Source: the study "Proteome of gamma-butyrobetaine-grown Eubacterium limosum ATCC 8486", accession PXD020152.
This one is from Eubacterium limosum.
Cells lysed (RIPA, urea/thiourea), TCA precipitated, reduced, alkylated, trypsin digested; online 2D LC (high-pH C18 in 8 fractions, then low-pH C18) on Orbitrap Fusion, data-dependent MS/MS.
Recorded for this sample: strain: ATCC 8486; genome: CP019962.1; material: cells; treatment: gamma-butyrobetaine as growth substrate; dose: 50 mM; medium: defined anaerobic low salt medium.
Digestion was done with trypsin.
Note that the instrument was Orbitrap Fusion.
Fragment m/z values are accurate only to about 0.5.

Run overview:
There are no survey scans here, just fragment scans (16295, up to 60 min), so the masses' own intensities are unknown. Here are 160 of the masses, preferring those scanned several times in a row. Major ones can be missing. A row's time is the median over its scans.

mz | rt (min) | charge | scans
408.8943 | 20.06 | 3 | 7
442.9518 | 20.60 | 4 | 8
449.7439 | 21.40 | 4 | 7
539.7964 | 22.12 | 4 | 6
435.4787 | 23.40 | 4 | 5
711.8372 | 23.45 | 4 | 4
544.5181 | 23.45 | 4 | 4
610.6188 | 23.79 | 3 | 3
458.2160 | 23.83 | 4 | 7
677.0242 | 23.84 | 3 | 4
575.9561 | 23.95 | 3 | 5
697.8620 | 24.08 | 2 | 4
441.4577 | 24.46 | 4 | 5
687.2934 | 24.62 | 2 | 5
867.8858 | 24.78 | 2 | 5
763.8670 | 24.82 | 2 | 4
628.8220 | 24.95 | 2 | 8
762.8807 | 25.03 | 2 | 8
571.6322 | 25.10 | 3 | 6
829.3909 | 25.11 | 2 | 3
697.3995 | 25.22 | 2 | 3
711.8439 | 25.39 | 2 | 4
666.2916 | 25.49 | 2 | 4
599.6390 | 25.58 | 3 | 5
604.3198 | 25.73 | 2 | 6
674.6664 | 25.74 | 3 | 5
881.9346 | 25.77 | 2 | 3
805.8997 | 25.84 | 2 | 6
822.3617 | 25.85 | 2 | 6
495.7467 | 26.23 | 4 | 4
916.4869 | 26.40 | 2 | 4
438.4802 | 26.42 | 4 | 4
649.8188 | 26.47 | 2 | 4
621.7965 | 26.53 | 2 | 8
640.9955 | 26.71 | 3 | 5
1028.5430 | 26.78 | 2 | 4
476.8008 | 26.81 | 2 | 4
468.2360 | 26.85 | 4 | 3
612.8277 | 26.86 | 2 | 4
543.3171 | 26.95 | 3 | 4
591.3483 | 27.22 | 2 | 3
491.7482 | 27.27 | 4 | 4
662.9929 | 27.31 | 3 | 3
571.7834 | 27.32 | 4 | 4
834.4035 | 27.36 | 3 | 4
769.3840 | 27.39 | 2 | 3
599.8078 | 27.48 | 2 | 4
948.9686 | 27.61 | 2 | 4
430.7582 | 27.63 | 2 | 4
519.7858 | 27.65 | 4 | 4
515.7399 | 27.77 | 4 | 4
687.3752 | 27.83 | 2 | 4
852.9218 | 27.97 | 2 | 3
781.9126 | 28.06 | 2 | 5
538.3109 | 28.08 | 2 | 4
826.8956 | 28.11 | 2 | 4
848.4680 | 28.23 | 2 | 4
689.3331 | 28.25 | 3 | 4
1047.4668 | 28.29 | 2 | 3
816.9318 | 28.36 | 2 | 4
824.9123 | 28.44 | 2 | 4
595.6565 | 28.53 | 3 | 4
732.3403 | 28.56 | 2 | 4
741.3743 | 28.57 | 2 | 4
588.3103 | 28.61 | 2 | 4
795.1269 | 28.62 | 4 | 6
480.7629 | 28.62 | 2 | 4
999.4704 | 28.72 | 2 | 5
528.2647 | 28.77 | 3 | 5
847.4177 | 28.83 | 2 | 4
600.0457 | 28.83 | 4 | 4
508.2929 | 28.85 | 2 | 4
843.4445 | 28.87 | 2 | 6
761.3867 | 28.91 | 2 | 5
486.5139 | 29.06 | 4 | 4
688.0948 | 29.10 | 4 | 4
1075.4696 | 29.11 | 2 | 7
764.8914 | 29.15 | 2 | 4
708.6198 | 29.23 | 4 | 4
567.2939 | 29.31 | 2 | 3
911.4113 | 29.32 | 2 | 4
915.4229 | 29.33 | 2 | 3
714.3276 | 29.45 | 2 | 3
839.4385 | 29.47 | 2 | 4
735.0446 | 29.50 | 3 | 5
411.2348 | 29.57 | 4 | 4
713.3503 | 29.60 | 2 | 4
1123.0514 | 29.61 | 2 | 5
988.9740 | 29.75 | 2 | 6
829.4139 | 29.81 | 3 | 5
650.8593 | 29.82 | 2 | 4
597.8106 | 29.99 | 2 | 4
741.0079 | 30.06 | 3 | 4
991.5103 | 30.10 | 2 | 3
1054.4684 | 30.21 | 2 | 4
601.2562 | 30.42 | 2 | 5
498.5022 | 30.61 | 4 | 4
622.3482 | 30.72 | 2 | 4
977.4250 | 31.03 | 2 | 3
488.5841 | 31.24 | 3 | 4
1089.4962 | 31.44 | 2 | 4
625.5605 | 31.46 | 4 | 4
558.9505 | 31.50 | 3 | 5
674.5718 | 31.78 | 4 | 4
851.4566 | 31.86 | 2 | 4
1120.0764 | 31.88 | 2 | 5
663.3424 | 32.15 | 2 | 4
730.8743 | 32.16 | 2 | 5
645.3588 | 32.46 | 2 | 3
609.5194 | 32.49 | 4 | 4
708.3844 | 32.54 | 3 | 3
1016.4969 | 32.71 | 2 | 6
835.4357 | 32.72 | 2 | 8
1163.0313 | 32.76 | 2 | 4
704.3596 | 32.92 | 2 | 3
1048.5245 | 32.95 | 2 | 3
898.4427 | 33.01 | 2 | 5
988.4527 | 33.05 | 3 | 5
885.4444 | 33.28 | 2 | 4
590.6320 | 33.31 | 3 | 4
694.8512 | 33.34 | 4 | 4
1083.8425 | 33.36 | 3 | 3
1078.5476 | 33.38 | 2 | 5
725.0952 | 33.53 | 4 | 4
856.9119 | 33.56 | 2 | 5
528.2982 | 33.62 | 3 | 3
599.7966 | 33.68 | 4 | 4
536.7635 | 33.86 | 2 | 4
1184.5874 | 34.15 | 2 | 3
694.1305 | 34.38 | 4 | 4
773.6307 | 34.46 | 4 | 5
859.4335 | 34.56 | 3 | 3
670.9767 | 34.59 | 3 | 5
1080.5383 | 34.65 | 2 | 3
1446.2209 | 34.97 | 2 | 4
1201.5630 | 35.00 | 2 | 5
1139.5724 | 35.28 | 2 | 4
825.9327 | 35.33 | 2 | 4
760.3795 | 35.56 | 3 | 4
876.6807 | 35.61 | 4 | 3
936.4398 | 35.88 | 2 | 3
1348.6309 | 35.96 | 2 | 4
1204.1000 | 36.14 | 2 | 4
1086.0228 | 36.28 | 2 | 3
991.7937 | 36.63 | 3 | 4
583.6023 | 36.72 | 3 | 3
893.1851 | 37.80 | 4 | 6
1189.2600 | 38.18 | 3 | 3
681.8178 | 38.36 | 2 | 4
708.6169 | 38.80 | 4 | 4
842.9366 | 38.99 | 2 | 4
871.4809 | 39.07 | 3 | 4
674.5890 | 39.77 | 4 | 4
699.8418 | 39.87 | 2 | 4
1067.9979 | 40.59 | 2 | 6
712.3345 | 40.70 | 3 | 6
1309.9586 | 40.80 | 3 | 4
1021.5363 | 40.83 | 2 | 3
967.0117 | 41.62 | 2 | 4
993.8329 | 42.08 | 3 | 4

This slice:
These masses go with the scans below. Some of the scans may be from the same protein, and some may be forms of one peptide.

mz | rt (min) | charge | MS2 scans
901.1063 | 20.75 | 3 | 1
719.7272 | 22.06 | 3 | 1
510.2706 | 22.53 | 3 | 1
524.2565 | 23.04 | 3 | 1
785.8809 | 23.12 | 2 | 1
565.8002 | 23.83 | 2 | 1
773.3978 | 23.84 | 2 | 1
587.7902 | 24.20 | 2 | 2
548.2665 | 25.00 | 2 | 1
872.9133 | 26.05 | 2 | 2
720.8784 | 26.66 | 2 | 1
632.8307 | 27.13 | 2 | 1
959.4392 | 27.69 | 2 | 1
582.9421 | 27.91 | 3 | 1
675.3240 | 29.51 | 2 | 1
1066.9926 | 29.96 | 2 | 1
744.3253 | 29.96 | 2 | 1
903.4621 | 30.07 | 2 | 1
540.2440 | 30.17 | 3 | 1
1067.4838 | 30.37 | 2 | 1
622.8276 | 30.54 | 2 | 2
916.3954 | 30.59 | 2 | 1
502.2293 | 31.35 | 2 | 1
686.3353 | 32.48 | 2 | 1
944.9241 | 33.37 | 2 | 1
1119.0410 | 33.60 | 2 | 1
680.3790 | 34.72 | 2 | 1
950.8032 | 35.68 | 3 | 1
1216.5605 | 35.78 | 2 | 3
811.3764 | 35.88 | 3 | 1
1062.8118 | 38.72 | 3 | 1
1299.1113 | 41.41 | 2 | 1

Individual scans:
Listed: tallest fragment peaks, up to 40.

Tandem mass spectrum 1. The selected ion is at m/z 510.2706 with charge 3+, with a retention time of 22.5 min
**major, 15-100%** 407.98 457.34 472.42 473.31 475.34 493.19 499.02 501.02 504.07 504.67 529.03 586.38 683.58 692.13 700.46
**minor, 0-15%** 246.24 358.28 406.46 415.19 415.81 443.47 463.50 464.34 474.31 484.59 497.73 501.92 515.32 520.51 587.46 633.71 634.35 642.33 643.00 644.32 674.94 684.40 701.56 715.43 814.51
Peak assignments: {"y2 +VK": 246.24, "y4 +NL": 473.31, "y5 +I": 586.38, "y6 +N": 700.46, "y7 +N": 814.51, "y7 2+": 407.98, "y8 2+ +A": 443.47, "b4": 515.32, "b5 +E": 644.32, "b6 +A": 715.43, "b7 2+ +N": 415.19, "b8 2+ +N": 472.42, "b9 2+ +I": 529.03, "b11 2+ +NL": 642.33, "b12 2+ +V": 692.13, "b6 2+ or a3": 358.28, "prec-H2O 3+": 504.67, "y4 M+1": 474.31, "y5 M+1": 587.46}
Sequence: KQEEEANNINLVK
Estimated probability: 99%
From: Cell division protein ZapA (zapA, A0ABT5UMP5)

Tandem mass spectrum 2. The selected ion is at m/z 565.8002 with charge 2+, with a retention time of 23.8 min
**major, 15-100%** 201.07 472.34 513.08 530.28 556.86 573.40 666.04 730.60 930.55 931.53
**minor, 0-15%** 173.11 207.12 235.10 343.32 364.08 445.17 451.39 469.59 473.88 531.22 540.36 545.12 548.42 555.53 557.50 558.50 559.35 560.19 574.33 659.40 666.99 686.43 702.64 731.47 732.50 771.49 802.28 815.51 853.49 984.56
Peak assignments: {"y3 +PVK": 343.32, "y4 +E": 472.34, "y5 +T": 573.40, "y6 +I": 686.43, "y7 +E": 815.51, "y8 +D": 930.55, "b2 +TV": 201.07, "b4 +DE": 445.17, "b6 +IT": 659.40, "b9 +EPV": 984.56, "y5-H2O": 555.53, "b5-H2O": 540.36, "a2": 173.11, "prec-H2O 2+": 556.86, "y5 M+1": 574.33, "y8 M+1": 931.53}
Sequence: TVDEITEPVK
Estimated probability: 99%
From: 3-isopropylmalate dehydratase large subunit (leuC, A0AAC9QY92)

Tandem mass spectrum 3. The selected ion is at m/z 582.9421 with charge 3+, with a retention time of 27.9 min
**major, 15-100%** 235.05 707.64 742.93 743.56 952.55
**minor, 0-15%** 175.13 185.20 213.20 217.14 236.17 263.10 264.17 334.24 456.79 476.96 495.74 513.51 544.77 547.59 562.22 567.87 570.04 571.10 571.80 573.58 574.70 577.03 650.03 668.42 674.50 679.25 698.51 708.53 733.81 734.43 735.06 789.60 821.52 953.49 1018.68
Peak assignments: {"y7 2+": 456.79, "y9 2+ +LI": 570.04, "y10 2+ +C[Carbamidomethyl]": 650.03, "y11 2+ +D": 707.64, "y12 2+ +A": 742.93, "y12 3+": 495.74, "y13 3+ +F": 544.77, "b2 +DF": 263.10, "b3 +A": 334.24, "y11-H2O 2+": 698.51, "y12-H2O 2+": 733.81, "a2": 235.05, "prec-H2O 3+": 577.03}
Sequence: DFADC[Carbamidomethyl]LIEDHDIRK
Estimated probability: 99%
From: Small ribosomal subunit protein uS3 (rpsC, A0A0U3E0D1)

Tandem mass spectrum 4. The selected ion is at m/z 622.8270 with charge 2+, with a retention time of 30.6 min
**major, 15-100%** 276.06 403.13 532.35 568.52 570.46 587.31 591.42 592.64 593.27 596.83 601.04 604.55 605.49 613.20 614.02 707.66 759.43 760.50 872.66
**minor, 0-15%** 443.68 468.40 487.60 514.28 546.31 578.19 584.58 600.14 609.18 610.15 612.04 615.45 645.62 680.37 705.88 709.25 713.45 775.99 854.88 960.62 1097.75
Peak assignments: {"y3 +LDR": 403.13, "y4 +E": 532.35, "y5 +L": 645.62, "y6 +N": 759.43, "y7 +L": 872.66, "b7": 713.45, "y4-H2O": 514.28, "b5-H2O": 468.40, "prec-H2O 2+": 614.02}
Sequence: GLDSLNLELDR
Estimated probability: 99%
From: Dihydrolipoyl dehydrogenase (B2M23_13215, A0AAC9QVJ8)

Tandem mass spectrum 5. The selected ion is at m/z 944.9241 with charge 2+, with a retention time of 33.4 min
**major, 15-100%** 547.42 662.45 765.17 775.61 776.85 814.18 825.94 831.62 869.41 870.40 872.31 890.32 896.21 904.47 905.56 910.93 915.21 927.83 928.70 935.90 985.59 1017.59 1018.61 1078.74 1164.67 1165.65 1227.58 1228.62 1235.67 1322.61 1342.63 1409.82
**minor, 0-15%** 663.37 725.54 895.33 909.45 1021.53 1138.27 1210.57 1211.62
Peak assignments: {"y5": 547.42, "y6 +D": 662.45, "y8 +EI": 904.47, "y9 +I": 1017.59, "y10 +F": 1164.67, "y11 +A": 1235.67, "y12 +S": 1322.61, "y13 +S": 1409.82, "y15 2+ +GC[Carbamidomethyl]": 814.18, "b8": 872.31, "b9 +I": 985.59, "b11 +EI": 1227.58, "b12 +D": 1342.63, "prec-H2O 2+": 935.90, "y6 M+1": 663.37, "y8 M+1": 905.56, "y10 M+1": 1165.65}
Sequence: DFGC[Carbamidomethyl]SSAFIEIDN[Deamidated]GLSR
Estimated probability: 90%
From: Tagatose-6-phosphate kinase (B2M23_13040, A0AAC9W3S1)

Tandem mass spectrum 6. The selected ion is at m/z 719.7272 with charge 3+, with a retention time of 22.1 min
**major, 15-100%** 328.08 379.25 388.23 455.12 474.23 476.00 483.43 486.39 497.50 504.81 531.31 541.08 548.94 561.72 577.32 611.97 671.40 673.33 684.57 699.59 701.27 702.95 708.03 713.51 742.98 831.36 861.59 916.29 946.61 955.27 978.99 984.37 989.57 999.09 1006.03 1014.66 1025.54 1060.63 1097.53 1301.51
Peak assignments: no ion series assigned
Sequence: unknown

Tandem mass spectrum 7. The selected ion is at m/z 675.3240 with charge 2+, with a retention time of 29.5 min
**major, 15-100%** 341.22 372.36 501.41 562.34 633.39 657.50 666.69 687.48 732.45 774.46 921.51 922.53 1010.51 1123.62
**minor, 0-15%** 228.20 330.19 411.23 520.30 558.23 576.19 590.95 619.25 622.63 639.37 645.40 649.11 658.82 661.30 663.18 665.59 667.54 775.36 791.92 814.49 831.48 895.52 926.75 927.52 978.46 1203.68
Peak assignments: {"y3 +PQK": 372.36, "y4 +E": 501.41, "y5 +W": 687.48, "y6 +S": 774.46, "y7 +F": 921.51, "b3 +EAE": 330.19, "b5 +VF": 576.19, "b8 +SWE": 978.46, "b4-H2O": 411.23, "b6-H2O": 645.40, "b7-H2O": 831.48, "b10 or y10-NH3": 1203.68, "prec-H2O 2+": 666.69, "y6 M+1": 775.36, "y7 M+1": 922.53}
Sequence: EAEVFSWEPQK
Estimated probability: 99%
From: HTH gntR-type domain-containing protein (B2M23_18905, A0AAC9QXD8)

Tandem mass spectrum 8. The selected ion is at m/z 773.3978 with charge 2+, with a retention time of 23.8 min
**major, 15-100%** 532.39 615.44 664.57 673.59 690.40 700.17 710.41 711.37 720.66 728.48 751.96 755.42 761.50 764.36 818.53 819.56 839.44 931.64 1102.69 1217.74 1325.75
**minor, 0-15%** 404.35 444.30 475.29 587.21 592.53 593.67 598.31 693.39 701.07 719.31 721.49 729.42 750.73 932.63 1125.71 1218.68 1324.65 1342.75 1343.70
Peak assignments: no ion series assigned
Sequence: no confident match

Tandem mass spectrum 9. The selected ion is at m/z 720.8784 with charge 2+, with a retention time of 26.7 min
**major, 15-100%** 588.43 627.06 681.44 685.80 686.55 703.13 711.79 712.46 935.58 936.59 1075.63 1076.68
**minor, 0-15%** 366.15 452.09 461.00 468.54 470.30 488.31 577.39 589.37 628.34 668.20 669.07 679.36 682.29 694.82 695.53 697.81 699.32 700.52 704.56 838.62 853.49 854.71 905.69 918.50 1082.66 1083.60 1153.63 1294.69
Peak assignments: {"y5": 588.43, "y7 +HL": 838.62, "y8 +P": 935.58, "y8 2+": 468.54, "y9 +F": 1082.66, "y10 +A": 1153.63, "y10 2+": 577.39, "y11 2+ +V": 627.06, "b8": 853.49, "b12": 1294.69, "y8-NH3": 918.50, "b5-H2O": 488.31, "prec-H2O 2+": 711.79, "y5 M+1": 589.37, "y8 M+1": 936.59}
Sequence: STVAFPHLPENTK
Estimated probability: 99%
From: 3-isopropylmalate dehydratase large subunit (leuC, A0AAC9QY92)

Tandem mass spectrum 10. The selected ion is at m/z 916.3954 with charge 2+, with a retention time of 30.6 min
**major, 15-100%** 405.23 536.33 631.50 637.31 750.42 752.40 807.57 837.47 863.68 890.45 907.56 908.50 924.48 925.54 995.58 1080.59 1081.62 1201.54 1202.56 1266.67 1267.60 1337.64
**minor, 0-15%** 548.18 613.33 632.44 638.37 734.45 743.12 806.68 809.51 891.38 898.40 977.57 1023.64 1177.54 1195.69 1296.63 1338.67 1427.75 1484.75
Peak assignments: {"y3 +DDR": 405.23, "y4 +M": 536.33, "y5 +T": 637.31, "y6 +L": 750.42, "y7 +S": 837.47, "y8 +S": 924.48, "y9 +V": 1023.64, "y10 +G": 1080.59, "y12 +GE": 1266.67, "y13 +A": 1337.64, "y14 +F": 1484.75, "y14 2+": 743.12, "y15 2+ +E": 807.57, "b7": 752.40, "b8 +G": 809.51, "b10 +VS": 995.58, "b12 +SL": 1195.69, "b13 +T": 1296.63, "b14 +M": 1427.75, "b5-H2O": 548.18, "b7-H2O": 734.45, "b9-H2O": 890.45, "b10-H2O": 977.57, "b12-H2O": 1177.54, "prec-H2O 2+": 907.56, "y5 M+1": 638.37, "b9-H2O M+1": 891.38, "y8 M+1": 925.54, "y10 M+1": 1081.62, "y12 M+1": 1267.60, "y13 M+1": 1338.67}
Sequence: SMEFAGEGVSSLTMDDR
Estimated probability: 99%
From: 3-isopropylmalate dehydratase large subunit (leuC, A0AAC9QY92)

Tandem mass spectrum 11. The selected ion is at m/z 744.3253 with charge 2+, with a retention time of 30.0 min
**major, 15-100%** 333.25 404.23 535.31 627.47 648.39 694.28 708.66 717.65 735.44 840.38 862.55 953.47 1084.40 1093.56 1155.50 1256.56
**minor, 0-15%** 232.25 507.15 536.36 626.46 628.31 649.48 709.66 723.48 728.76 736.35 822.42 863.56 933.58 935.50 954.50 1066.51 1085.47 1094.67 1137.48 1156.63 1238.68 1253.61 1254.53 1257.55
Peak assignments: {"y2 +GR": 232.25, "y3 +T": 333.25, "y4 +A": 404.23, "y5 +M": 535.31, "y6 +L": 648.39, "y8 +DV": 862.55, "y9 +A": 933.58, "y10 +C[Carbamidomethyl]": 1093.56, "y11 +C[Carbamidomethyl]": 1253.61, "y11 2+": 627.47, "b7": 840.38, "b8 +L": 953.47, "b9 +M": 1084.40, "b10 +A": 1155.50, "b11 +T": 1256.56, "b7-H2O": 822.42, "b8-H2O": 935.50, "b9-H2O": 1066.51, "b10-H2O": 1137.48, "b11-H2O": 1238.68, "prec-H2O 2+": 735.44, "y5 M+1": 536.36, "y6 M+1": 649.48, "y8 M+1": 863.56, "b8 M+1": 954.50, "b9 M+1": 1085.47, "y10 M+1": 1094.67, "b10 M+1": 1156.63, "y11 M+1": 1254.53, "b11 M+1": 1257.55}
Sequence: SFC[Carbamidomethyl]C[Carbamidomethyl]ADVLMATGR
Estimated probability: 99%
From: Dihydrolipoyl dehydrogenase (B2M23_13215, A0AAC9QVJ8)

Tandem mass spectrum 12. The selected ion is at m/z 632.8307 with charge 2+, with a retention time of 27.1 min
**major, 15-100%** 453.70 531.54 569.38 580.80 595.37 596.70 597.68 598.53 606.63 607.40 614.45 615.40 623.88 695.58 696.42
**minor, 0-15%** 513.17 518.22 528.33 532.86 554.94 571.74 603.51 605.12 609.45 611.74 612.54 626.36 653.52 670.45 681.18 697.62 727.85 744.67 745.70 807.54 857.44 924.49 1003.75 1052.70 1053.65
Peak assignments: {"y5": 595.37, "y6 +T": 696.42, "y9 +EQV": 1052.70, "b5": 569.38, "b6 +T": 670.45, "prec-H2O 2+": 623.88}
Sequence: VLEQVTGEFSR
Estimated probability: 98%
From: Elp3/MiaA/NifB-like radical SAM core domain-containing protein (B2M23_02405, A0AAC9W1X2)

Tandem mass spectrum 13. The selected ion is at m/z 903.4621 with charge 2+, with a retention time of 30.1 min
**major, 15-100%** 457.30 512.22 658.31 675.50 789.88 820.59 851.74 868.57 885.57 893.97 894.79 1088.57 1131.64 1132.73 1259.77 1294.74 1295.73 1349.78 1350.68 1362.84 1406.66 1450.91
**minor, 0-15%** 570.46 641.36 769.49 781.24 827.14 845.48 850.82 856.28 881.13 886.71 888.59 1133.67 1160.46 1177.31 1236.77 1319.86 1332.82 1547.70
Peak assignments: {"y4": 457.30, "y5 +L": 570.46, "y7 +SY": 820.59, "y10 +PVD": 1131.64, "y11 +Y": 1294.74, "y13 +GV": 1450.91, "y14 2+ +Q": 789.88, "b5": 512.22, "b6 +Y": 675.50, "b11": 1236.77, "b12 +L": 1349.78, "y14-H2O 2+": 781.24, "b6-NH3": 658.31, "b12-NH3": 1332.82, "y10 M+1": 1132.73, "y11 M+1": 1295.73, "b12 M+1": 1350.68}
Sequence: INQGVYPVDSYLPQGR
Estimated probability: 90%
From: HTH gntR-type domain-containing protein (B2M23_18905, A0AAC9QXD8)

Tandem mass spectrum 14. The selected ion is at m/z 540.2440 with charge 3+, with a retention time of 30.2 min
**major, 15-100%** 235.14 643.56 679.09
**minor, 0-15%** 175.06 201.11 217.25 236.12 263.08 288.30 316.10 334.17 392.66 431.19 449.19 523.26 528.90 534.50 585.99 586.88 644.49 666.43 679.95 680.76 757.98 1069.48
Relative to scan 3, the neutral mass is about 128.09 Da lighter. Recurring here: that scan's b2 and b3. Shifted by that mass, divided by the ion's charge: that scan's y10 2+ to 585.99 (y9 2+ here), y11 2+ to 643.56 (y10 2+ here), y12 2+ to 679.09 (y11 2+ here).
Peak assignments: {"y2 +IR": 288.30, "y9 2+": 585.99, "y10 2+ +D": 643.56, "y11 2+ +A": 679.09, "b2 +DF": 263.08, "b3 +A": 334.17, "b4 +D": 449.19, "b11 2+": 666.43, "a2": 235.14}
Sequence: DFADC[Carbamidomethyl]LIEDHDIR
Estimated probability: 99%
From: Small ribosomal subunit protein uS3 (rpsC, A0A0U3E0D1)

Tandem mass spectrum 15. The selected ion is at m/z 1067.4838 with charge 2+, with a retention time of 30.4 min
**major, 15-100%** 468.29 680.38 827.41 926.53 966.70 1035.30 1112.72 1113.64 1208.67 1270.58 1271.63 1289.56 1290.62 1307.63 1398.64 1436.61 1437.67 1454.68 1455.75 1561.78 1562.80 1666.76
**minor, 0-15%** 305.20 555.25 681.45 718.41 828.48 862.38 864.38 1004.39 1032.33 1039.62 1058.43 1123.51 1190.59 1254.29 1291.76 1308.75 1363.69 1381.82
Peak assignments: {"y3 +SAK": 305.20, "y4 +Y": 468.29, "y6 +PD": 680.38, "y7 +F": 827.41, "y8 +V": 926.53, "y10 +GE": 1112.72, "y12 +GT": 1270.58, "y13 +Q": 1398.64, "y14 +Y": 1561.78, "y18 2+": 966.70, "b8": 864.38, "b12": 1208.67, "b13 +V": 1307.63, "b14 +F": 1454.68, "b16 +PD": 1666.76, "b6-H2O": 555.25, "b7-H2O": 718.41, "b10-H2O": 1004.39, "b12-H2O": 1190.59, "b13-H2O": 1289.56, "b13-NH3": 1290.62, "b14-H2O": 1436.61, "prec-H2O 2+": 1058.43, "y6 M+1": 681.45, "y7 M+1": 828.48, "y10 M+1": 1113.64, "y12 M+1": 1271.63, "b13-NH3 M+1": 1291.76, "b13 M+1": 1308.75, "b14 M+1": 1455.75, "y14 M+1": 1562.80}
Sequence: SN[Deamidated]GVDVYQGTGEVFPDYSAK
Estimated probability: 85%
Lower-ranked matches: none of these 15%
From: Dihydrolipoyl dehydrogenase (B2M23_13215, A0AAC9QVJ8)

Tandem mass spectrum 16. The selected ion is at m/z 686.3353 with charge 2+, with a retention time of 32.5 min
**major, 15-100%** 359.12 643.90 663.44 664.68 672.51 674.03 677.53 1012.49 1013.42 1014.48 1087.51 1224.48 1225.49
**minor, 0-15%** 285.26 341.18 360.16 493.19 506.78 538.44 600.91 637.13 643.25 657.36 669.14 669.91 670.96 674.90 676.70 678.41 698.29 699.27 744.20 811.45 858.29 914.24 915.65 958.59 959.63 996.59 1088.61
Peak assignments: {"y4": 538.44, "y5 +C[Carbamidomethyl]": 698.29, "y6 +L": 811.45, "y7 +F": 958.59, "y8 +E": 1087.51, "y9 2+ +I": 600.91, "b3 +GNI": 285.26, "b6-NH3": 657.36, "prec-H2O 2+": 677.53, "y7 M+1": 959.63, "y8 M+1": 1088.61}
Sequence: GNIEFLC[Carbamidomethyl]YVEK
Estimated probability: 99%
From: TlyA family RNA methyltransferase (PTZ04_05420, A0ABT5ULB8)

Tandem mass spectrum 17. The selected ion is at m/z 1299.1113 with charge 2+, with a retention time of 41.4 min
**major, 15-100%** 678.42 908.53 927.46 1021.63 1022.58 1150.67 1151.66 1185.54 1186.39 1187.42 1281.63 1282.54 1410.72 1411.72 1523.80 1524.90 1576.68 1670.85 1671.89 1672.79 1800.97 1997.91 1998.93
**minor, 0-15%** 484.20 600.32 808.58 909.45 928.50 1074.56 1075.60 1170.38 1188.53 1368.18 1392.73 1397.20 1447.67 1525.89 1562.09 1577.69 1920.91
Peak assignments: {"y5": 678.42, "y7 +TE": 908.53, "y8 +L": 1021.63, "y9 +E": 1150.67, "y10 +M": 1281.63, "y11 +E": 1410.72, "y12 +L": 1523.80, "y13 +F": 1670.85, "y16 +PTE": 1997.91, "y20 2+": 1185.54, "b6": 600.32, "b9 +PTE": 927.46, "b10 +F": 1074.56, "b13 +LEM": 1447.67, "b14 +E": 1576.68, "y11-H2O": 1392.73, "b11-NH3": 1170.38, "b9 M+1": 928.50, "y8 M+1": 1022.58, "b10 M+1": 1075.60, "y9 M+1": 1151.66, "y10 M+1": 1282.54, "y11 M+1": 1411.72, "y12 M+1": 1524.90, "b14 M+1": 1577.69, "y13 M+1": 1671.89, "y16 M+1": 1998.93}
Sequence: VQGEDAPTEFLEMELTEFTWPK
Estimated probability: 90%
From: Uncharacterized protein (B2M23_15005, A0AAC9W454)

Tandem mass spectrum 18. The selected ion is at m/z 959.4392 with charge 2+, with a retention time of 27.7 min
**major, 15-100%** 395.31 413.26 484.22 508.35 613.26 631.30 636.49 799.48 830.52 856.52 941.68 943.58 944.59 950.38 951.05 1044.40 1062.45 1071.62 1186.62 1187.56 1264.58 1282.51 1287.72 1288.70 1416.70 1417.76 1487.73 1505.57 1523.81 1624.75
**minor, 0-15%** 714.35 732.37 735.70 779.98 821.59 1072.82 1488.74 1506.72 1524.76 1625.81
Peak assignments: {"y3 +TFK": 395.31, "y4 +L": 508.35, "y5 +Q": 636.49, "y6 +Y": 799.48, "y7 +G": 856.52, "y8 +S": 943.58, "y9 +Q": 1071.62, "y10 +D": 1186.62, "y11 +T": 1287.72, "y12 +E": 1416.70, "y13 +A": 1487.73, "y14 2+ +A": 779.98, "y15 2+ +T": 830.52, "b6": 631.30, "b7 +T": 732.37, "b10 +DQS": 1062.45, "b12 +GY": 1282.51, "b14 +QL": 1523.81, "b15 +T": 1624.75, "y15-H2O 2+": 821.59, "b4-H2O": 413.26, "b5-H2O": 484.22, "b6-H2O": 613.26, "b7-H2O": 714.35, "b10-H2O": 1044.40, "b12-H2O": 1264.58, "prec-H2O 2+": 950.38, "y8 M+1": 944.59, "y9 M+1": 1072.82, "y10 M+1": 1187.56, "y11 M+1": 1288.70, "y12 M+1": 1417.76, "y13 M+1": 1488.74, "b14 M+1": 1524.76, "b15 M+1": 1625.81}
Sequence: EETAAETDQSGYQLTFK
Estimated probability: 99%
From: Lipoprotein (B2M23_13745, A0AAC9QVJ7)

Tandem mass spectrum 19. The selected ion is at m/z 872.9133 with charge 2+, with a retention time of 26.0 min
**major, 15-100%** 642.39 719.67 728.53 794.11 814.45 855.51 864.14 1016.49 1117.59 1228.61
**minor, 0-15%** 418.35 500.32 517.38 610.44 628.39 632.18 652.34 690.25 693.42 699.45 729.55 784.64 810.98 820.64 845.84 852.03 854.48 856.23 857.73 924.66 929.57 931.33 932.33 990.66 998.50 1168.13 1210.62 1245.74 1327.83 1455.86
Peak assignments: {"y4": 418.35, "y5 +V": 517.38, "y8 +PAE": 814.45, "y9 +D": 929.57, "y10 +S": 1016.49, "y11 +T": 1117.59, "y12 +Q": 1245.74, "y14 2+ +PI": 728.53, "y15 2+ +M": 794.11, "b5": 500.32, "b12": 1228.61, "b13 +V": 1327.83, "y7-H2O": 699.45, "y10-H2O": 998.50, "b6-H2O": 610.44, "b12-H2O": 1210.62, "prec-H2O 2+": 864.14}
Sequence: TGMPIQTSDPAEVGADR
Estimated probability: 99%
From: Type III pantothenate kinase (coaX, A0AAC9QTH8)

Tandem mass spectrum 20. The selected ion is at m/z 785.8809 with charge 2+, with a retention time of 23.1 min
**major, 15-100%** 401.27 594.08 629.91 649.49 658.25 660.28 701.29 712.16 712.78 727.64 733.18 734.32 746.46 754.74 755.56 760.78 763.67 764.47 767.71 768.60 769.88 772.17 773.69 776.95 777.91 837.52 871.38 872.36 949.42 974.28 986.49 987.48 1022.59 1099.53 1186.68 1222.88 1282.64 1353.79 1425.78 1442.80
Peak assignments: {"y8": 871.38, "y9 +D": 986.49, "y10 +I": 1099.53, "y11 +S": 1186.68, "y11 2+": 594.08, "y12 2+ +E": 658.25, "b8": 837.52, "b10 +GQ": 1022.59, "b12 +ME": 1282.64, "b13 +A": 1353.79, "y4-NH3": 401.27, "y6-NH3": 660.28, "y12-H2O 2+": 649.49, "prec-H2O 2+": 776.95, "y8 M+1": 872.36, "y9 M+1": 987.48}
Sequence: AAIESIDHGQMEAAK
Estimated probability: 99%
From: Amino acid ABC transporter permease (PTZ04_02135, A0ABT5UJH7)

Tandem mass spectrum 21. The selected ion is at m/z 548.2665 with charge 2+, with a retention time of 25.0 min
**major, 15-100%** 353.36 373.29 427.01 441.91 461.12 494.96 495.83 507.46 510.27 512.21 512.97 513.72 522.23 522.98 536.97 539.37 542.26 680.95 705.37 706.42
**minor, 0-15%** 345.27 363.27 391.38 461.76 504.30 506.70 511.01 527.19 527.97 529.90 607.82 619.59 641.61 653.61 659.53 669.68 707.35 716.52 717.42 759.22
Peak assignments: {"y7": 705.37, "y7 2+": 353.36, "y8 2+ +F": 427.01, "b4": 391.38, "a4": 363.27, "b4-H2O or y4-NH3": 373.29, "prec-H2O 2+": 539.37}
Sequence: VGSFPMSASGR
Estimated probability: 99%
From: Dihydrolipoyl dehydrogenase (B2M23_13215, A0AAC9QVJ8)

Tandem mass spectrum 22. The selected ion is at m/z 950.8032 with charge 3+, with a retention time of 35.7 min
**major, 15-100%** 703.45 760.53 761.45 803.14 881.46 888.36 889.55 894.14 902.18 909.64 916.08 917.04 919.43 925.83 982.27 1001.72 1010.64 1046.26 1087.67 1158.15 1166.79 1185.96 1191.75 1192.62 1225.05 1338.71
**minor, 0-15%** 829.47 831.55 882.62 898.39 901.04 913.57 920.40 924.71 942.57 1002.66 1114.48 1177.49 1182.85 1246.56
Peak assignments: {"y6": 703.45, "y7 +G": 760.53, "y8 +A": 831.55, "y9 +G": 888.36, "y12 +MNL": 1246.56, "y17 2+": 902.18, "y22 2+": 1087.67, "b12": 1177.49, "b16 2+": 803.14, "b18 2+ +MN": 925.83, "b19 2+ +L": 982.27, "b20 2+ +G": 1010.64, "b21 2+ +A": 1046.26, "b25 2+": 1225.05, "b27 2+ +VE": 1338.71, "y10 or b20-H2O 2+": 1001.72, "y7 M+1": 761.45, "y9 M+1": 889.55}
Sequence: LEVTSFSGGGIEAENLMNLGAGSNVVER
Estimated probability: 90%
From: Lipoprotein (B2M23_13745, A0AAC9QVJ7)

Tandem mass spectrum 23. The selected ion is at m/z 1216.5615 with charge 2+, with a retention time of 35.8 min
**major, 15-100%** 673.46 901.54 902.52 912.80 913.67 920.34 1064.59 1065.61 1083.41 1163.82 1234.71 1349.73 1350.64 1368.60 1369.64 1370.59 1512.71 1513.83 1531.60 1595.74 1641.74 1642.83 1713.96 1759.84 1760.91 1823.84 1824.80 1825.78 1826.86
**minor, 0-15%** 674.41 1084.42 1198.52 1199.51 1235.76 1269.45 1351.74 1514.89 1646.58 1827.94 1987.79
Peak assignments: {"y6": 673.46, "y8 +DI": 901.54, "y9 +Y": 1064.59, "y10 +V": 1163.82, "y11 +A": 1234.71, "y12 +D": 1349.73, "y13 +Y": 1512.71, "y14 +E": 1641.74, "y16 +DA": 1827.94, "b9": 920.34, "b10 +Y": 1083.41, "b11 +D": 1198.52, "b12 +A": 1269.45, "b13 +V": 1368.60, "b14 +Y": 1531.60, "b15 +D": 1646.58, "b16 +I": 1759.84, "b13-H2O": 1350.64, "y6 M+1": 674.41, "y8 M+1": 902.52, "y9 M+1": 1065.61, "b10 M+1": 1084.42, "y11 M+1": 1235.76, "b13-H2O M+1": 1351.74, "b13 M+1": 1369.64, "y13 M+1": 1513.83, "y14 M+1": 1642.83, "b16 M+1": 1760.91}
Sequence: AFEADADAEYDAVYDINLADIK
Estimated probability: 90%
From: 3-isopropylmalate dehydratase large subunit (leuC, A0AAC9QY92)

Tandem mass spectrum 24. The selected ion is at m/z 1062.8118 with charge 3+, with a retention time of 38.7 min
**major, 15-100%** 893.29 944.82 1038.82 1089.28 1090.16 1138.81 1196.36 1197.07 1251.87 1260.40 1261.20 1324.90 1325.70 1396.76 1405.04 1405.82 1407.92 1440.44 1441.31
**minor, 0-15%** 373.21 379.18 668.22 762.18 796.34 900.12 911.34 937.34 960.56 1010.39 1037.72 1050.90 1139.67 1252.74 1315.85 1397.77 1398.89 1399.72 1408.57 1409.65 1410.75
Peak assignments: {"y3 +PEK": 373.21, "y13": 1409.65, "y14 2+ +I": 762.18, "y16 2+ +FE": 900.12, "y19 2+ +TNY": 1089.28, "y20 2+ +V": 1138.81, "y21 2+ +D": 1196.36, "y22 2+ +Q": 1260.40, "y23 2+ +E": 1324.90, "y24 2+ +C[Carbamidomethyl]": 1405.04, "y25 2+ +A": 1440.44, "y25 3+": 960.56, "b3 +C[Carbamidomethyl]FA": 379.18, "b5 +C[Carbamidomethyl]E": 668.22, "b6 +Q": 796.34, "b7 +D": 911.34, "b8 +V": 1010.39, "b24 2+": 1407.92, "y23-H2O 2+": 1315.85, "b7-H2O": 893.29, "b24-H2O 2+": 1398.89, "y18 2+ or b17-H2O 2+": 1038.82, "y13 M+1": 1410.75}
Sequence: C[Carbamidomethyl]FAC[Carbamidomethyl]EQDVTNYFEIGEMGVEHALLPEK
Estimated probability: 90%
From: 3-isopropylmalate dehydratase large subunit (leuC, A0AAC9QY92)

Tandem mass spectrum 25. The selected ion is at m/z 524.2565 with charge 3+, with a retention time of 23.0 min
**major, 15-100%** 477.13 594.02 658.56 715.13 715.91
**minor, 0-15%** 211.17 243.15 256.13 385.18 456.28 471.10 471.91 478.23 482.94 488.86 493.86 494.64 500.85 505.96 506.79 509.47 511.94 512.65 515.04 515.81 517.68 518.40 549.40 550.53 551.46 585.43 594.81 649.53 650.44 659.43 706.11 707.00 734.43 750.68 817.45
Peak assignments: {"y9 2+": 493.86, "y10 2+ +I": 550.53, "y11 2+ +S": 594.02, "y12 2+ +E": 658.56, "y13 2+ +I": 715.13, "y13 3+": 477.13, "y14 2+ +A": 750.68, "b3 +AAI": 256.13, "b4 +E": 385.18, "b10 2+": 511.94, "y12-H2O 2+": 649.53, "y13-H2O 3+": 471.10, "prec-H2O 3+": 518.40}
Sequence: AAIESIDHGQMEAAK
Estimated probability: 99%
From: Amino acid ABC transporter permease (PTZ04_02135, A0ABT5UJH7)

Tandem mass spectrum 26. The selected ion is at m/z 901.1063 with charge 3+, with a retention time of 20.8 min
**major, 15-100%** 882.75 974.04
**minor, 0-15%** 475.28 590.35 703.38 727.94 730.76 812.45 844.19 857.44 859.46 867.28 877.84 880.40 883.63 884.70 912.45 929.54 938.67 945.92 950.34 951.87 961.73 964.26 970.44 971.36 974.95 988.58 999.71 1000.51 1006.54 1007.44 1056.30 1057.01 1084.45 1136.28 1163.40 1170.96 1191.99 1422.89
Peak assignments: {"y6": 590.35, "y7 +I": 703.38, "b16 2+": 882.75, "b18 2+ +YA": 999.71, "b19 2+ +I": 1056.30, "b20 2+ +G": 1084.45, "y19-H2O 2+": 1006.54}
Sequence: GWVDVNDYLETSVADVYAIGDVTAK as its M+1 isotope
Estimated probability: 55%
Lower-ranked matches: none of these 45%
From: Dihydrolipoyl dehydrogenase (B2M23_13215, A0AAC9QVJ8), if the peptide is right

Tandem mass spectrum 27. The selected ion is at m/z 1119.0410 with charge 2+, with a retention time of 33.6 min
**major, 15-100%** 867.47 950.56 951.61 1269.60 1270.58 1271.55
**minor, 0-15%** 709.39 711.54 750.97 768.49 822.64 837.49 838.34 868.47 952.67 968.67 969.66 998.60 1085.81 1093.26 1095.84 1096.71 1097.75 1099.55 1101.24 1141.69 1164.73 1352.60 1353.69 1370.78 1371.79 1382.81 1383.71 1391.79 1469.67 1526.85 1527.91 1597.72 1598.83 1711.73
Peak assignments: {"y7": 867.47, "y8 +M": 998.60, "y11 +PSS": 1269.60, "y12 +I": 1382.81, "y13 +S": 1469.67, "y14 +G": 1526.85, "y15 +A": 1597.72, "b8": 711.54, "b9 +G": 768.49, "b11 +SI": 968.67, "b15": 1370.78, "b10-H2O": 837.49, "b11-H2O": 950.56, "b10-H2O M+1": 838.34, "y7 M+1": 868.47, "b11-H2O M+1": 951.61, "b11 M+1": 969.66, "y11 M+1": 1270.58, "b15 M+1": 1371.79, "y14 M+1": 1527.91, "y15 M+1": 1598.83}
Sequence: AGDVLALAGSIPSSMPSDTYER
Estimated probability: 90%
From: Tagatose-6-phosphate kinase (B2M23_13040, A0AAC9W3S1)

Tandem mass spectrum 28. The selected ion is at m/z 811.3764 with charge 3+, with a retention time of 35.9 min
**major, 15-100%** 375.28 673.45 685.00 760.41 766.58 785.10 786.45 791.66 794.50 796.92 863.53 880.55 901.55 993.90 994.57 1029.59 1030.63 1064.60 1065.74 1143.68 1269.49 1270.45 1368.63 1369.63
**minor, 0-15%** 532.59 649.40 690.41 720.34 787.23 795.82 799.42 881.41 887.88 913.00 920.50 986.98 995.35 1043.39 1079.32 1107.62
The same neutral mass as scan 23, in a different charge state and at about the same time. The peaks in common include that scan's b9, b12, b13, y6, y8 and y9.
Peak assignments: {"y3 +DIK": 375.28, "y6 +NLA": 673.45, "y7 +I": 786.45, "y8 +D": 901.55, "y9 +Y": 1064.60, "y19 2+": 1043.39, "y20 2+ +E": 1107.62, "b7": 720.34, "b9 +AE": 920.50, "b12 +YDA": 1269.49, "b13 +V": 1368.63, "b13 2+": 685.00, "b14 2+ +Y": 766.58, "b16 2+ +DI": 880.55, "b18 2+ +NL": 993.90, "b19 2+ +A": 1029.59, "b21 2+ +DI": 1143.68, "y9 M+1": 1065.74, "b12 M+1": 1270.45, "b13 M+1": 1369.63}
Sequence: AFEADADAEYDAVYDINLADIK
Estimated probability: 99%
From: 3-isopropylmalate dehydratase large subunit (leuC, A0AAC9QY92)

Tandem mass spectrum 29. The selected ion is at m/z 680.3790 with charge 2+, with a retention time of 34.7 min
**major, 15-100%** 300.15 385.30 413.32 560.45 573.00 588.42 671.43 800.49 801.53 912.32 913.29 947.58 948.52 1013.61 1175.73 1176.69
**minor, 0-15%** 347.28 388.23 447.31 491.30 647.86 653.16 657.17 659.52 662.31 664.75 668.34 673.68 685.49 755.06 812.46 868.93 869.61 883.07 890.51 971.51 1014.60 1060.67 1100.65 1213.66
Peak assignments: {"y3 +SLK": 347.28, "y5 +QL": 588.42, "y6 +P": 685.49, "y7 +D": 800.49, "y8 +F": 947.58, "y9 +I": 1060.67, "y10 +D": 1175.73, "b3 +AID": 300.15, "b4 +I": 413.32, "b5 +F": 560.45, "b9": 1013.61, "b10 +S": 1100.65, "b11 +L": 1213.66, "a4": 385.30, "prec-H2O 2+": 671.43, "y7 M+1": 801.53, "y8 M+1": 948.52, "b9 M+1": 1014.60, "y10 M+1": 1176.69}
Sequence: AIDIFDPQLSLK
Estimated probability: 99%
From: Type III pantothenate kinase (coaX, A0AAC9QTH8)

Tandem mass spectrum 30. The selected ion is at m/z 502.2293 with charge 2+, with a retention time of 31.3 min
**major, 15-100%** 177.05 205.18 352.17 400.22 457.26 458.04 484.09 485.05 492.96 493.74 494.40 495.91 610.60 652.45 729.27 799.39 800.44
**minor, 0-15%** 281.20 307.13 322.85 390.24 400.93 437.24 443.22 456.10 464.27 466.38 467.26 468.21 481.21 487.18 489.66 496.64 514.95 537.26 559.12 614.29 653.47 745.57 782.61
Peak assignments: {"y3 +DQK": 390.24, "y4 +F": 537.26, "y5 +D": 652.45, "y6 +F": 799.39, "y6 2+": 400.22, "b2 +GF": 205.18, "b3 +F": 352.17, "b4 +D": 467.26, "b5 +F": 614.29, "b6 +D": 729.27, "a2": 177.05, "prec-H2O 2+": 492.96, "y5 M+1": 653.47, "y6 M+1": 800.44}
Sequence: GFFDFDQK
Estimated probability: 99%
From: HTH gntR-type domain-containing protein (B2M23_18905, A0AAC9QXD8)

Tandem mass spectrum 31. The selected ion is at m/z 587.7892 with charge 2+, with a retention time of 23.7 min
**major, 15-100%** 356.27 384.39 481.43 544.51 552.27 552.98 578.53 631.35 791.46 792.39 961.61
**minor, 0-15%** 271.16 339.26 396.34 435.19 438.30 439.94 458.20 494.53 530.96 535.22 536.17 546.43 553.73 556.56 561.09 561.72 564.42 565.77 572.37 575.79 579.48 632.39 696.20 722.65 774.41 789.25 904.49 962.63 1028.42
Peak assignments: {"y4": 435.19, "y6 +PV": 631.35, "y7 +C[Carbamidomethyl]": 791.46, "y7 2+": 396.34, "y8 +I": 904.49, "y9 +G": 961.61, "y9 2+": 481.43, "y10 2+ +V": 530.96, "b4": 271.16, "b5 +I": 384.39, "b6 +C[Carbamidomethyl]": 544.51, "b11": 1028.42, "y7-NH3": 774.41, "a5": 356.27, "y6 M+1": 632.39, "y7 M+1": 792.39, "y9 M+1": 962.63}
Sequence: GGVGIC[Carbamidomethyl]PVC[Carbamidomethyl]GAK
Estimated probability: 99%
From: Uncharacterized protein (B2M23_15005, A0AAC9W454)

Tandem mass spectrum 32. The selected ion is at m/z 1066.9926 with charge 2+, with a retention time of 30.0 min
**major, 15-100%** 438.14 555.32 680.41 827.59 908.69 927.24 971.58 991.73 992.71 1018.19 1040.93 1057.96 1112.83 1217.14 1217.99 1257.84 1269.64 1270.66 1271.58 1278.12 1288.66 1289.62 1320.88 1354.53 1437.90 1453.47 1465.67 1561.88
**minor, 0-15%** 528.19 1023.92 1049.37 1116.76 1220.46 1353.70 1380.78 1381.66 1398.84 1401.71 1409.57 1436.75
Relative to scan 15, the neutral mass is about 0.98 Da lighter. The peaks in common include scan 15's y6, y7, y10, y12, y13 and y14.
Peak assignments: {"y6": 680.41, "y7 +F": 827.59, "y10 +GEV": 1112.83, "y12 +GT": 1270.66, "y13 +Q": 1398.84, "y14 +Y": 1561.88, "y19 2+": 1023.92, "y8-H2O": 908.69, "y13-H2O": 1380.78, "b6-NH3": 555.32, "b13-H2O": 1288.66, "b14-NH3": 1436.75, "prec-H2O 2+": 1057.96, "y12 M+1": 1271.58, "b13-H2O M+1": 1289.62, "y13-H2O M+1": 1381.66}
Sequence: SNGVDVYQGTGEVFPDYSAK
Estimated probability: 90%
From: Dihydrolipoyl dehydrogenase (B2M23_13215, A0AAC9QVJ8)

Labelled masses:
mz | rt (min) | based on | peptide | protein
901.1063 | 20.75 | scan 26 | GWVDVNDYLETSVADVYAIGDVTAK as its M+1 isotope (uncertain) | Dihydrolipoyl dehydrogenase (A0AAC9QVJ8), if the peptide is right
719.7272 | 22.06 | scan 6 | unknown | -
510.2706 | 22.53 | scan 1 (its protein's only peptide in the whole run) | KQEEEANNINLVK | zapA (rests on one peptide)
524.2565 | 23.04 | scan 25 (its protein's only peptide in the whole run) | AAIESIDHGQMEAAK | Amino acid ABC transporter permease (A0ABT5UJH7) (rests on one peptide)
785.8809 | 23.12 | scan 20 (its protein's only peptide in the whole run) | AAIESIDHGQMEAAK | Amino acid ABC transporter permease (A0ABT5UJH7) (rests on one peptide)
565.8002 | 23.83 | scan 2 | TVDEITEPVK | leuC
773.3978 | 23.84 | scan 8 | unknown | -
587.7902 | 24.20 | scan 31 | GGVGIC[Carbamidomethyl]PVC[Carbamidomethyl]GAK | Uncharacterized protein (A0AAC9W454)
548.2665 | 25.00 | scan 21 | VGSFPMSASGR | Dihydrolipoyl dehydrogenase (A0AAC9QVJ8)
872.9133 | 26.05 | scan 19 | TGMPIQTSDPAEVGADR | coaX
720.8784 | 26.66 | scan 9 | STVAFPHLPENTK | leuC
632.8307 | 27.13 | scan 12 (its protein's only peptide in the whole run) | VLEQVTGEFSR | Elp3/MiaA/NifB-like radical SAM core domain-containing protein (A0AAC9W1X2) (rests on one peptide)
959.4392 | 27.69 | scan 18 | EETAAETDQSGYQLTFK | Lipoprotein (A0AAC9QVJ7)
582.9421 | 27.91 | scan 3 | DFADC[Carbamidomethyl]LIEDHDIRK | rpsC
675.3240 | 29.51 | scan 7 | EAEVFSWEPQK | HTH gntR-type domain-containing protein (A0AAC9QXD8)
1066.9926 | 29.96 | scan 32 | SNGVDVYQGTGEVFPDYSAK | Dihydrolipoyl dehydrogenase (A0AAC9QVJ8)
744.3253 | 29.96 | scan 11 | SFC[Carbamidomethyl]C[Carbamidomethyl]ADVLMATGR | Dihydrolipoyl dehydrogenase (A0AAC9QVJ8)
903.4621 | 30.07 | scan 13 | INQGVYPVDSYLPQGR | HTH gntR-type domain-containing protein (A0AAC9QXD8)
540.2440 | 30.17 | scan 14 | DFADC[Carbamidomethyl]LIEDHDIR | rpsC
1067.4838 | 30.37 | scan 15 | SN[Deamidated]GVDVYQGTGEVFPDYSAK | Dihydrolipoyl dehydrogenase (A0AAC9QVJ8)
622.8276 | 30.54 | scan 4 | GLDSLNLELDR | Dihydrolipoyl dehydrogenase (A0AAC9QVJ8)
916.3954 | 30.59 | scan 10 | SMEFAGEGVSSLTMDDR | leuC
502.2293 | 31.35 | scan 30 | GFFDFDQK | HTH gntR-type domain-containing protein (A0AAC9QXD8)
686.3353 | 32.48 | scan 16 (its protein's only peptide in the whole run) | GNIEFLC[Carbamidomethyl]YVEK | TlyA family RNA methyltransferase (A0ABT5ULB8) (rests on one peptide)
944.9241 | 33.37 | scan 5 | DFGC[Carbamidomethyl]SSAFIEIDN[Deamidated]GLSR | Tagatose-6-phosphate kinase (A0AAC9W3S1)
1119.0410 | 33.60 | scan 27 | AGDVLALAGSIPSSMPSDTYER | Tagatose-6-phosphate kinase (A0AAC9W3S1)
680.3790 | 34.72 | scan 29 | AIDIFDPQLSLK | coaX
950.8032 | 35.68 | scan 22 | LEVTSFSGGGIEAENLMNLGAGSNVVER | Lipoprotein (A0AAC9QVJ7)
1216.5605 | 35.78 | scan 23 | AFEADADAEYDAVYDINLADIK | leuC
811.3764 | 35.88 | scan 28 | AFEADADAEYDAVYDINLADIK | leuC
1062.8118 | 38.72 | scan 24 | C[Carbamidomethyl]FAC[Carbamidomethyl]EQDVTNYFEIGEMGVEHALLPEK | leuC
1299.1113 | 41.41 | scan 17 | VQGEDAPTEFLEMELTEFTWPK | Uncharacterized protein (A0AAC9W454)

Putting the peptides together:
- Scans 2, 9, 10, 23, 24 and 28: 5 peptides of 3-isopropylmalate dehydratase large subunit (leuC, A0AAC9QY92). These scans cover residues 84-110, 195-211 and 248-292 of its 420 residues.
- Scans 3 and 14: 2 peptides of Small ribosomal subunit protein uS3 (rpsC, A0A0U3E0D1). These scans cover residues 28-41 of its 240 residues.
- Scans 4, 11, 15, 21 and 32: 4 peptides of Dihydrolipoyl dehydrogenase (B2M23_13215, A0AAC9QVJ8). These scans cover residues 109-128, 266-278, 284-294 and 379-389 of its 474 residues. Scan 26 may belong here too.
- Scans 5 and 27: 2 peptides of Tagatose-6-phosphate kinase (B2M23_13040, A0AAC9W3S1). These scans cover residues 73-89 and 126-147 of its 300 residues.
- Scans 7, 13 and 30: 3 peptides of HTH gntR-type domain-containing protein (B2M23_18905, A0AAC9QXD8). These scans cover residues 218-225, 232-242 and 259-274 of its 483 residues.
- Scans 17 and 31: 2 peptides of Uncharacterized protein (B2M23_15005, A0AAC9W454). These scans cover residues 13-46 of its 70 residues.
- Scans 18 and 22: 2 peptides of Lipoprotein (B2M23_13745, A0AAC9QVJ7). These scans cover residues 34-50 and 84-111 of its 143 residues.
- Scans 19 and 29: 2 peptides of Type III pantothenate kinase (coaX, A0AAC9QTH8). These scans cover residues 94-110 and 234-245 of its 261 residues.